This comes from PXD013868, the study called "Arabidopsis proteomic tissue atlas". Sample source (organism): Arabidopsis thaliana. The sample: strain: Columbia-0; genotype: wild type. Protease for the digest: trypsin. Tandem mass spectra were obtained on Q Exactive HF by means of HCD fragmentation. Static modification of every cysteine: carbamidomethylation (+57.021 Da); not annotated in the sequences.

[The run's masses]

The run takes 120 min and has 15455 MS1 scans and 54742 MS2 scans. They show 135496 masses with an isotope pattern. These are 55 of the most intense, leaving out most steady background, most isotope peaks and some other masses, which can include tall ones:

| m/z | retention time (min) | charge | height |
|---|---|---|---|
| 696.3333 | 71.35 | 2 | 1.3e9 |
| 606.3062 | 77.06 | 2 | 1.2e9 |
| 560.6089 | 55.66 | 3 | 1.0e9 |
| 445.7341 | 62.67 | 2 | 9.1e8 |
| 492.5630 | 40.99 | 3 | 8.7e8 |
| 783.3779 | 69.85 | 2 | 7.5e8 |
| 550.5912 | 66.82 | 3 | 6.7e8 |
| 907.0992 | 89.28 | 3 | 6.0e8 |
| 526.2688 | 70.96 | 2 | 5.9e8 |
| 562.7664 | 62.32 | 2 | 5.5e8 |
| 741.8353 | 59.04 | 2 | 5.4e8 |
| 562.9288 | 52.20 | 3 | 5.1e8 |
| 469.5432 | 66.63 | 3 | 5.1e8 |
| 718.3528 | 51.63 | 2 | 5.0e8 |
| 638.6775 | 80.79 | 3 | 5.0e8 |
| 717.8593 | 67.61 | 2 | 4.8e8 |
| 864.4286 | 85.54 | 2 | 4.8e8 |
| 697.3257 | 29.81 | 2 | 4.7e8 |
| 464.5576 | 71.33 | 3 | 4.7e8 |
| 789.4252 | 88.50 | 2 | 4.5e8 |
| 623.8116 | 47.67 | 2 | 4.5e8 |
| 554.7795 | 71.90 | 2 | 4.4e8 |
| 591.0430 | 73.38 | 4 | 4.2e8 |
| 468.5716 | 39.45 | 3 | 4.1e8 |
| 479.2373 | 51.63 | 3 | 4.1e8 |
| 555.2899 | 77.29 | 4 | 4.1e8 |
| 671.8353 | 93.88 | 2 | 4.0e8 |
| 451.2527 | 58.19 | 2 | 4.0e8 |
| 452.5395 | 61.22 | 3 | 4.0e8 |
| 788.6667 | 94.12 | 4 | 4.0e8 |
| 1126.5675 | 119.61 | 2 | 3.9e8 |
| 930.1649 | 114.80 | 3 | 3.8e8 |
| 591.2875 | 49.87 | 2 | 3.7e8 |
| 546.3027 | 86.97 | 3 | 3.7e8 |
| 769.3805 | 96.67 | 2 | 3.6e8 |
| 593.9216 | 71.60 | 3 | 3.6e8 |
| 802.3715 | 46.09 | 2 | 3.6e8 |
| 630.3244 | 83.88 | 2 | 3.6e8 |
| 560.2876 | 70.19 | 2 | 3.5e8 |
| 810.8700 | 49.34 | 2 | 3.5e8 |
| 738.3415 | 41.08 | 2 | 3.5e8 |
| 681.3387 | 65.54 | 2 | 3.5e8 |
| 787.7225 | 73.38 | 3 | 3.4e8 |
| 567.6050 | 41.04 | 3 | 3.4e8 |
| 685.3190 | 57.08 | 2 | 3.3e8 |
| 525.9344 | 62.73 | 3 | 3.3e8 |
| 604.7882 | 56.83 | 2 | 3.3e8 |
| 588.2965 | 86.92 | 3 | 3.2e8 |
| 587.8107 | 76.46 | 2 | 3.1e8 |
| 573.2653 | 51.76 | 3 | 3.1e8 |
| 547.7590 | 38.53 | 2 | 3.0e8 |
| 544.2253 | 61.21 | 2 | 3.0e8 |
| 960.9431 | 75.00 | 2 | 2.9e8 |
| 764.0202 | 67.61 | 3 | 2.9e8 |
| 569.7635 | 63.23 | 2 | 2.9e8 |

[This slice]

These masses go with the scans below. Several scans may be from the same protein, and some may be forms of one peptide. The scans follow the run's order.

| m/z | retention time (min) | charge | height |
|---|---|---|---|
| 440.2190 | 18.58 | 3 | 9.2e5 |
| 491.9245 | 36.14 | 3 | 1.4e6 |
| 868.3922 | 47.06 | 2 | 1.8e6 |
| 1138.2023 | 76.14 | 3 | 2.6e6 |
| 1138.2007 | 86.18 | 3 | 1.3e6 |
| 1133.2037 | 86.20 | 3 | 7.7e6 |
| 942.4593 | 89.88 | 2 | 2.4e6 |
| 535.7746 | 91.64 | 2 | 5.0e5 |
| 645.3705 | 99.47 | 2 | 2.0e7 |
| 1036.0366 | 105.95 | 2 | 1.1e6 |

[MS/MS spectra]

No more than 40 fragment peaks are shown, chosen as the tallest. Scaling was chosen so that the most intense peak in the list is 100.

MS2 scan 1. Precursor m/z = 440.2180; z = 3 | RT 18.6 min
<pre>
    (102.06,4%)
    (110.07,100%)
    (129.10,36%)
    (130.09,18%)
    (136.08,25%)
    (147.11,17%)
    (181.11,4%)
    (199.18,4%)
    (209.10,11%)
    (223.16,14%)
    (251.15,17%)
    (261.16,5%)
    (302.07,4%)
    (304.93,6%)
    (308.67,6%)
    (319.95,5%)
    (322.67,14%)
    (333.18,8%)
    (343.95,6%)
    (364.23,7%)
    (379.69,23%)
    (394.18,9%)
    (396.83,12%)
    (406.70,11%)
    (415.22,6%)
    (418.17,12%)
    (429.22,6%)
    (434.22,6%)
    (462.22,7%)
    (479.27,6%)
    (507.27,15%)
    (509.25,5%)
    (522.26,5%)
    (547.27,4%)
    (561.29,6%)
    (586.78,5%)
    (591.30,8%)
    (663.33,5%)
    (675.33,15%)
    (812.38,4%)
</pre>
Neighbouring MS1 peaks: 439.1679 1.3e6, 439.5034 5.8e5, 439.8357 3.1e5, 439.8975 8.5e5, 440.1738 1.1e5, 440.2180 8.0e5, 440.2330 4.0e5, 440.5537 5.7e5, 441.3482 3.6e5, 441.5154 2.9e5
Peak labels: 147.11 = y(1), 333.18 = y(3), 462.22 = y(4), 561.29 = y(5), 675.33 = y(6), 812.38 = y(7), 406.70 = y(7) 2+, 591.30 = y(11) 2+, 209.10 = b(2), 394.18 = b(4), 507.27 = b(5), 322.67 = b(6) 2+, 379.69 = b(7) 2+, 429.22 = b(8) 2+, 522.26 = b(10) 2+, 586.78 = b(11) 2+, 129.10 = y(1)-H2O, 130.09 = y(1)-NH3, 547.27 = y(10)-NH3 2+, 181.11 = a(2), 479.27 = a(5), 434.22 = prec-H2O 3+, 223.16 = internal-IH-CO, 251.15 = internal-IH, 102.06 = imm E, 110.07 = imm H
Putative peptide: HAQGIHNVEGEK
Match probability: 0.90
Protein: Phosphoglycerate mutase-like protein 2 (At1g58280, F4IBB2)

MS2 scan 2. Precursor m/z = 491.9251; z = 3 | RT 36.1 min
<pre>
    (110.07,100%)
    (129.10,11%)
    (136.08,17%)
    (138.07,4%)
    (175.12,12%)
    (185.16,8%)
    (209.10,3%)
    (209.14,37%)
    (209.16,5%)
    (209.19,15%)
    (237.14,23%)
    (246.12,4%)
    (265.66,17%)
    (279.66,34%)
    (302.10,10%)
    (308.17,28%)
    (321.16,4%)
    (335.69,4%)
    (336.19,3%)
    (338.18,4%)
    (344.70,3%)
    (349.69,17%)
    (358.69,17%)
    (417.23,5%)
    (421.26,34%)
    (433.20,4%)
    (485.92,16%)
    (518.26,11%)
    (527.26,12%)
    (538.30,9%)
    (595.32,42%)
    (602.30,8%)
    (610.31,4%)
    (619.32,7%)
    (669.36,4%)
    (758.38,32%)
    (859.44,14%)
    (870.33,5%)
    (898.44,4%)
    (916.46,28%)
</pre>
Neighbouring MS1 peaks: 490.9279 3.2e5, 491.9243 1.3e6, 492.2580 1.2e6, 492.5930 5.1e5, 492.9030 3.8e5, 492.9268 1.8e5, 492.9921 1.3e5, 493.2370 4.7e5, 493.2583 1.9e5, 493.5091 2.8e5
Peak labels: 175.12 = y(1), 338.18 = y(2), 538.30 = y(4), 595.32 = y(5), 758.38 = y(6), 859.44 = y(7), 916.46 = y(8), 527.26 = y(9) 2+, 619.32 = y(11) 2+, 237.14 = b(2), 421.26 = b(4), 279.66 = b(5) 2+, 308.17 = b(6) 2+, 358.69 = b(7) 2+, 321.16 = y(2)-NH3, 898.44 = y(8)-H2O, 518.26 = y(9)-H2O 2+, 610.31 = y(11)-H2O 2+, 349.69 = b(7)-H2O 2+, 209.14 = a(2), 485.92 = prec-H2O 3+, 209.10 = internal-AH, 110.07 = imm H, 136.08 = imm Y
Putative peptide: HVLAHGTYGTVYR
Match probability: 0.99
Protein: hypothetical protein (AT9943_LOCUS14375, A0A7G2EX61)

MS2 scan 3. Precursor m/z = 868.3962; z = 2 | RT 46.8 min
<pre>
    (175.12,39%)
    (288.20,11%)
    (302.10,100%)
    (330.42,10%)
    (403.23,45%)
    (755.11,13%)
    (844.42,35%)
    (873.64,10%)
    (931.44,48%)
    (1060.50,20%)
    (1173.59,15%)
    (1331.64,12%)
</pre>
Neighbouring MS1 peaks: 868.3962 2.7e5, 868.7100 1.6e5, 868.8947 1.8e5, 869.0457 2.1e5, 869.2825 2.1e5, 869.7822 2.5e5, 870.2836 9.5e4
Peak labels: 175.12 = y(1), 288.20 = y(2), 844.42 = y(7), 931.44 = y(8), 1060.50 = y(9), 1173.59 = y(10), 1331.64 = y(12)
Putative peptide: AGEM[+15.9949]GTLESPEDQSIR
Match probability: 0.90
Protein: Zinc finger CCCH domain-containing protein 25 (At2g29580, Q9ZW36)

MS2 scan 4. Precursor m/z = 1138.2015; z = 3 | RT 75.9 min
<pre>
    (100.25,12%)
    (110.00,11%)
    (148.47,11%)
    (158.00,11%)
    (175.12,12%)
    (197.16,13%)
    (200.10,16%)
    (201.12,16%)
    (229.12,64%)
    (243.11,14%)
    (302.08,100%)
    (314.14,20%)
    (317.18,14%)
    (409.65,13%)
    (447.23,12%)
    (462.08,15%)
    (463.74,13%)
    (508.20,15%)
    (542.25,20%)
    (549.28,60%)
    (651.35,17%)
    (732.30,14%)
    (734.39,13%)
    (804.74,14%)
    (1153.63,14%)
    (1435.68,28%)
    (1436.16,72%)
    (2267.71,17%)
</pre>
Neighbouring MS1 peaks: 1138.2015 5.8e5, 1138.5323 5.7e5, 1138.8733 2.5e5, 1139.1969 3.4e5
Peak labels: 175.12 = y(1), 549.28 = y(4), 734.39 = y(6), 651.35 = y(11) 2+, 1435.68 = y(26) 2+, 229.12 = b(2), 542.25 = b(5), 201.12 = a(2), 314.14 = internal-AQN
Putative peptide: VEAQNPQDMTGETGTLGYM[+15.9949]APEVLEGKPYNR via the M+1 peak
Match probability: 0.35
Could also be: VEAQNPQDM[+15.9949]TGETGTLGYMAPEVLEGKPYNR via the M+1 peak 0.25; another sequence or form 0.40
Protein: hypothetical protein (AT9943_LOCUS14375, A0A7G2EX61), if the peptide is right

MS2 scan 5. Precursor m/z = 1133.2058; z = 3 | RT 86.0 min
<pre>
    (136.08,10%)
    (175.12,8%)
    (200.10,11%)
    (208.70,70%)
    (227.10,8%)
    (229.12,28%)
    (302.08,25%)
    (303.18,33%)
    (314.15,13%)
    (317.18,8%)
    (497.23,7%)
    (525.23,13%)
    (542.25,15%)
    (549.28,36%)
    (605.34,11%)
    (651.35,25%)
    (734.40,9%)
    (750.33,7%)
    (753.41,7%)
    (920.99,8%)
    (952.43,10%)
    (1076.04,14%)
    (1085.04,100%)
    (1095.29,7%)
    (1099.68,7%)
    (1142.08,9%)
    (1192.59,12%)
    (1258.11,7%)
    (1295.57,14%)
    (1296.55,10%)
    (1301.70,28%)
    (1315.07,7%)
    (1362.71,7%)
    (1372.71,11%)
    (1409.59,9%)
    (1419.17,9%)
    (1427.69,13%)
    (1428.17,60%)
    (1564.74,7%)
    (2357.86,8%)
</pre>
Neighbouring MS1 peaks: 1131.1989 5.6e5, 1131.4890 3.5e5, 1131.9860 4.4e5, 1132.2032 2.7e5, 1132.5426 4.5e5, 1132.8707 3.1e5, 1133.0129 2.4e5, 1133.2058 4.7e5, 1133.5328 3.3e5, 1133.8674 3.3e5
Peak labels: 175.12 = y(1), 549.28 = y(4), 734.40 = y(6), 1301.70 = y(11), 651.35 = y(11) 2+, 1372.71 = y(12), 1427.69 = y(26) 2+, 229.12 = b(2), 542.25 = b(5), 1419.17 = y(26)-NH3 2+, 525.23 = b(5)-NH3, 750.33 = b(7)-NH3, 314.15 = internal-AQN, 136.08 = imm Y
Putative peptide: VEAQNPQDMTGETGTLGYMAPEVLEGKPYNR via the M+2 peak
Match probability: 0.60
Could also be: another sequence or form 0.40
Protein: hypothetical protein (AT9943_LOCUS14375, A0A7G2EX61), if the peptide is right

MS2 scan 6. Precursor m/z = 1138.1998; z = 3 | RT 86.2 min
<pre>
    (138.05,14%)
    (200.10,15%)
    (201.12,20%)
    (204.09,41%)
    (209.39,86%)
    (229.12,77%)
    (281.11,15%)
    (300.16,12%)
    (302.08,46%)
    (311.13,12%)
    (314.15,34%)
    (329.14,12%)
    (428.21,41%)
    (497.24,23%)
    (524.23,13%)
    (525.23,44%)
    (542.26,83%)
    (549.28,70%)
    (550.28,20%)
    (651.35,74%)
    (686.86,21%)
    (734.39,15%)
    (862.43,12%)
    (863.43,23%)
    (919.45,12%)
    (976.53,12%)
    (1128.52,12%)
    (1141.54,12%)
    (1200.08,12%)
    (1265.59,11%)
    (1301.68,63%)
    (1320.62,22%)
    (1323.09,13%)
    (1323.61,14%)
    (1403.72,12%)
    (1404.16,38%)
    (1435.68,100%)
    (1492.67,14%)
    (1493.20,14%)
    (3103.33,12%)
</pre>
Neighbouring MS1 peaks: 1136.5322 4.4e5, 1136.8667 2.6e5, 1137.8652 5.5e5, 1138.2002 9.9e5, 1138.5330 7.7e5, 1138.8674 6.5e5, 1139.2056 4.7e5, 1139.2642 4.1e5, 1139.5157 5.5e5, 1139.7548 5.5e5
Peak labels: 549.28 = y(4), 734.39 = y(6), 863.43 = y(7), 976.53 = y(8), 1301.68 = y(11), 651.35 = y(11) 2+, 686.86 = y(12) 2+, 862.43 = y(15) 2+, 1141.54 = y(21) 2+, 1265.59 = y(23) 2+, 1323.09 = y(24) 2+, 1435.68 = y(26) 2+, 1492.67 = y(27) 2+, 229.12 = b(2), 300.16 = b(3), 428.21 = b(4), 542.26 = b(5), 525.23 = b(5)-NH3, 201.12 = a(2), 200.10 = internal-AQ, 311.13 = internal-EAQ-H2O, 314.15 = internal-AQN, 329.14 = internal-EAQ
Putative peptide: VEAQNPQDM[+15.9949]TGETGTLGYMAPEVLEGKPYNR via the M+1 peak
Match probability: 0.60
Could also be: VEAQNPQDMTGETGTLGYM[+15.9949]APEVLEGKPYNR via the M+1 peak 0.25
Protein: hypothetical protein (AT9943_LOCUS14375, A0A7G2EX61)

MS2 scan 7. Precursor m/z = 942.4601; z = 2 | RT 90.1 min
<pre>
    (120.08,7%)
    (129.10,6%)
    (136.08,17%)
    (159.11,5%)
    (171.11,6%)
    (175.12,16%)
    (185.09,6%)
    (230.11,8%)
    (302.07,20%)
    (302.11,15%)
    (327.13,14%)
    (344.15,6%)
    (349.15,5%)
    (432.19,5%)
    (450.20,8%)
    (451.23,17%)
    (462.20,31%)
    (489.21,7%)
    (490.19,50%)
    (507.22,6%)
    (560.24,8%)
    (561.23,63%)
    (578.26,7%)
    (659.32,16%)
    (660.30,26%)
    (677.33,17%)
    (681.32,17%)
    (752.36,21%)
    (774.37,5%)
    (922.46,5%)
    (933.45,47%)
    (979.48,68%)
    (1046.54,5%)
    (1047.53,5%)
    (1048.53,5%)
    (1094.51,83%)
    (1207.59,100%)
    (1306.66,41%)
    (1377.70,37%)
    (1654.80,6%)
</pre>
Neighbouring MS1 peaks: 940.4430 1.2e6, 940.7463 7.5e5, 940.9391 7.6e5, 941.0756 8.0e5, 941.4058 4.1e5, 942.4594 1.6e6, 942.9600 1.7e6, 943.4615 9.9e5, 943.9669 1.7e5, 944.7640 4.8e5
Peak labels: 175.12 = y(1), 451.23 = y(3), 681.32 = y(5), 752.36 = y(6), 922.46 = y(8), 979.48 = y(9), 1094.51 = y(10), 1207.59 = y(11), 1306.66 = y(12), 1377.70 = y(13), 1654.80 = y(16), 230.11 = b(2), 344.15 = b(4), 507.22 = b(5), 578.26 = b(6), 677.33 = b(7), 327.13 = b(4)-NH3, 489.21 = b(5)-H2O, 490.19 = b(5)-NH3, 560.24 = b(6)-H2O, 561.23 = b(6)-NH3, 659.32 = b(7)-H2O, 660.30 = b(7)-NH3, 933.45 = prec-H2O 2+, 171.11 = internal-AV, 349.15 = internal-GGYA, 120.08 = imm F, 136.08 = imm Y
Putative peptide: QTGGYAVIDGGLATEFER
Match probability: 0.99
Protein: hypothetical protein (AT9943_LOCUS14375, A0A7G2EX61)

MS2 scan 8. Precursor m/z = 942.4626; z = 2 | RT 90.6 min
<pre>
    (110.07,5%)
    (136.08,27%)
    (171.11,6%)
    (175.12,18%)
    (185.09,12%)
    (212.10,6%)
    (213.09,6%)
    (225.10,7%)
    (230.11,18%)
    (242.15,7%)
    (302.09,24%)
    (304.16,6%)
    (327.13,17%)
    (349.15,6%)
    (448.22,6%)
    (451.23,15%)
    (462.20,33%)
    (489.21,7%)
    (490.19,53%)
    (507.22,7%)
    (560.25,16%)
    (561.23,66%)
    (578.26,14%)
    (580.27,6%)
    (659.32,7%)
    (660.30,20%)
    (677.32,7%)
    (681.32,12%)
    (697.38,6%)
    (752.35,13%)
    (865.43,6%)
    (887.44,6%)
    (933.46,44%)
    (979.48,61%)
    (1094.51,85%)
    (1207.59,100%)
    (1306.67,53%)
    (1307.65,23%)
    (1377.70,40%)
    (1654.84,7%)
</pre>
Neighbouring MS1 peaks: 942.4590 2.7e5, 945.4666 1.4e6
The same precursor as scan 7. The peaks in common include that scan's y(3), y(5), y(6), y(9), y(10), y(11), y(12) and y(13).
Peak labels: 175.12 = y(1), 304.16 = y(2), 451.23 = y(3), 580.27 = y(4), 681.32 = y(5), 752.35 = y(6), 979.48 = y(9), 1094.51 = y(10), 1207.59 = y(11), 1306.67 = y(12), 1377.70 = y(13), 230.11 = b(2), 507.22 = b(5), 578.26 = b(6), 677.32 = b(7), 212.10 = b(2)-H2O, 213.09 = b(2)-NH3, 327.13 = b(4)-NH3, 489.21 = b(5)-H2O, 490.19 = b(5)-NH3, 560.25 = b(6)-H2O, 561.23 = b(6)-NH3, 659.32 = b(7)-H2O, 660.30 = b(7)-NH3, 933.46 = prec-H2O 2+, 171.11 = internal-AV, 242.15 = internal-GLA, 349.15 = internal-GGYA, 136.08 = imm Y
Putative peptide: QTGGYAVIDGGLATEFER
Match probability: 0.99
Protein: hypothetical protein (AT9943_LOCUS14375, A0A7G2EX61)

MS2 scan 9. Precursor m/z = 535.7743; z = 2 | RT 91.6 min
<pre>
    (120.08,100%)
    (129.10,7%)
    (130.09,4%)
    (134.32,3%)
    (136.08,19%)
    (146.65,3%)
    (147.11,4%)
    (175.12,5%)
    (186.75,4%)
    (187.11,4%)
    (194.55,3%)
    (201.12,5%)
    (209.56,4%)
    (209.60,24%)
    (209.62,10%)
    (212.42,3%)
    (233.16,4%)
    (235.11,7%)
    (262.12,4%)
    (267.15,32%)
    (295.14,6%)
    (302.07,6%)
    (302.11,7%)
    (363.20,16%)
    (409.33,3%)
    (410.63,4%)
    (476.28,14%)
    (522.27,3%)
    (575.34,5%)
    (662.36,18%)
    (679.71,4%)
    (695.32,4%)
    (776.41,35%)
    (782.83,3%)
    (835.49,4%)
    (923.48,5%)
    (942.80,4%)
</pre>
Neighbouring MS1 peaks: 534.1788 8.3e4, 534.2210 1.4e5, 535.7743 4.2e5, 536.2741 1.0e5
Peak labels: 175.12 = y(1), 363.20 = y(3), 476.28 = y(4), 662.36 = y(5), 776.41 = y(6), 923.48 = y(7), 295.14 = b(2), 267.15 = a(2), 201.12 = internal-LS, 262.12 = internal-FN, 120.08 = imm F
Putative peptide: FFNWLSTR
Match probability: 0.99
Protein: Phosphoglycerate mutase-like protein 2 (At1g58280, F4IBB2)

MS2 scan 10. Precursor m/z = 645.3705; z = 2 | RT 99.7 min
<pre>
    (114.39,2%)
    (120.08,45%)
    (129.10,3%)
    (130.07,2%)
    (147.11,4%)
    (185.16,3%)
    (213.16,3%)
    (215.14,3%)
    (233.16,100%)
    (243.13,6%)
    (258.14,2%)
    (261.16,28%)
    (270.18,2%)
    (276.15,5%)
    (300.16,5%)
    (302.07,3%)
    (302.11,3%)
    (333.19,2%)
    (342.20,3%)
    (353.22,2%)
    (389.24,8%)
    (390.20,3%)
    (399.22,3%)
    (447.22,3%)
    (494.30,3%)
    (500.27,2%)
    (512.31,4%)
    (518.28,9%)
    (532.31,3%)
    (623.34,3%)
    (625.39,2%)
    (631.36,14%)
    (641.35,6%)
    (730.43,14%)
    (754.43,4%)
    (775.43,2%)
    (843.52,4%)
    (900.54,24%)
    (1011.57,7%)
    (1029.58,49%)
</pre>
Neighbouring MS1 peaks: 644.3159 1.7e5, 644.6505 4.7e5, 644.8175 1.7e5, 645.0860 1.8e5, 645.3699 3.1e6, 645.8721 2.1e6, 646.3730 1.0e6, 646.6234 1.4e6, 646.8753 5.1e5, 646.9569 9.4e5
Peak labels: 147.11 = y(1), 276.15 = y(2), 389.24 = y(3), 518.28 = y(4), 631.36 = y(5), 730.43 = y(6), 843.52 = y(7), 900.54 = y(8), 1029.58 = y(9), 261.16 = b(2), 390.20 = b(3), 447.22 = b(4), 129.10 = y(1)-H2O, 258.14 = y(2)-H2O, 500.27 = y(4)-H2O, 1011.57 = y(9)-H2O, 233.16 = a(2), 185.16 = internal-LV-CO, 213.16 = internal-LV, 215.14 = internal-IE-CO, 243.13 = internal-IE, 270.18 = internal-GLV, 300.16 = internal-IEG, 399.22 = internal-EGLV, 120.08 = imm F
Putative peptide: FIEGLVLEIEK
Match probability: 0.99
Protein: hypothetical protein (AT9943_LOCUS14375, A0A7G2EX61)

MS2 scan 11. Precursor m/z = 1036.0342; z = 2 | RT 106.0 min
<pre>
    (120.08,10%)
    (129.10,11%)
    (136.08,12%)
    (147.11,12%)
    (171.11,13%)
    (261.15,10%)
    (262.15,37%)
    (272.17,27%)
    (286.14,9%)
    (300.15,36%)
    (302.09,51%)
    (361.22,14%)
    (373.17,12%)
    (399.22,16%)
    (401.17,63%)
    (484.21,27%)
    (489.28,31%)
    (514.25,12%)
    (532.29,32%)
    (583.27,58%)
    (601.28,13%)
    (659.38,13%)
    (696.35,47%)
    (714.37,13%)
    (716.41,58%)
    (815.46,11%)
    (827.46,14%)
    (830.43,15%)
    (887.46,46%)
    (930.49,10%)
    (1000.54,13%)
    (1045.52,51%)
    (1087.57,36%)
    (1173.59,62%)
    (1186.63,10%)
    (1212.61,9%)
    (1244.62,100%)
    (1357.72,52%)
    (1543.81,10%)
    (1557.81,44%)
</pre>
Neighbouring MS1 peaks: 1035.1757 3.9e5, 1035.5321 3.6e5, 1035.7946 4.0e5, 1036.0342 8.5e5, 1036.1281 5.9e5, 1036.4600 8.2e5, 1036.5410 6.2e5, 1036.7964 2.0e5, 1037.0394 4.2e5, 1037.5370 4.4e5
Peak labels: 262.15 = y(2), 361.22 = y(3), 489.28 = y(4), 659.38 = y(6), 716.41 = y(7), 815.46 = y(8), 930.49 = y(9), 1045.52 = y(10), 1173.59 = y(11), 1244.62 = y(12), 1357.72 = y(13), 1557.81 = y(15), 401.17 = b(4), 514.25 = b(5), 601.28 = b(6), 714.37 = b(7), 827.46 = b(8), 583.27 = b(6)-H2O, 696.35 = b(7)-H2O, 373.17 = a(4), 171.11 = internal-GL, 286.14 = internal-ADV, 399.22 = internal-ADVI
Putative peptide: DADVISLLAQDDVGGLQVSR
Match probability: 0.99
Protein: 2-oxoglutarate (2OG) and Fe(II)-dependent oxygenase superfamily protein (2-OXOGLUTARATE, Q9LJ65)

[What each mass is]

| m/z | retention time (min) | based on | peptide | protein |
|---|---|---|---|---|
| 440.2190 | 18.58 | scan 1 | HAQGIHNVEGEK | At1g58280 |
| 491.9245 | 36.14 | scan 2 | HVLAHGTYGTVYR | hypothetical protein (A0A7G2EX61) |
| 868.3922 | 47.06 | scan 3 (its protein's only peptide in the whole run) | AGEM[+15.9949]GTLESPEDQSIR | At2g29580 (rests on one peptide) |
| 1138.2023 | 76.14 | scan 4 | VEAQNPQDMTGETGTLGYM[+15.9949]APEVLEGKPYNR via the M+1 peak (only a guess) | hypothetical protein (A0A7G2EX61), if the peptide is right |
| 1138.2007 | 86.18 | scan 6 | VEAQNPQDM[+15.9949]TGETGTLGYMAPEVLEGKPYNR via the M+1 peak (site uncertain) | hypothetical protein (A0A7G2EX61) |
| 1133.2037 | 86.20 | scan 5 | VEAQNPQDMTGETGTLGYMAPEVLEGKPYNR via the M+2 peak (uncertain) | hypothetical protein (A0A7G2EX61), if the peptide is right |
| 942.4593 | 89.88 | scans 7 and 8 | QTGGYAVIDGGLATEFER | hypothetical protein (A0A7G2EX61) |
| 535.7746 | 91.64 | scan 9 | FFNWLSTR | At1g58280 |
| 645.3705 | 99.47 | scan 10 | FIEGLVLEIEK | hypothetical protein (A0A7G2EX61) |
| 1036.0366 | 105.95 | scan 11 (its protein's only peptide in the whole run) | DADVISLLAQDDVGGLQVSR | 2-OXOGLUTARATE (rests on one peptide) |

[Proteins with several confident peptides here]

- Scans 1 and 9: 2 peptides of Phosphoglycerate mutase-like protein 2 (At1g58280, F4IBB2). These scans cover residues 65-76 and 256-263 of its 343 residues.
- Scans 2, 6, 7, 8 and 10: 4 peptides of hypothetical protein (AT9943_LOCUS14375, A0A7G2EX61). These scans cover residues 87-99, 257-287, 430-447 and 665-675 of its 748 residues. Scans 4 and 5 may belong here too.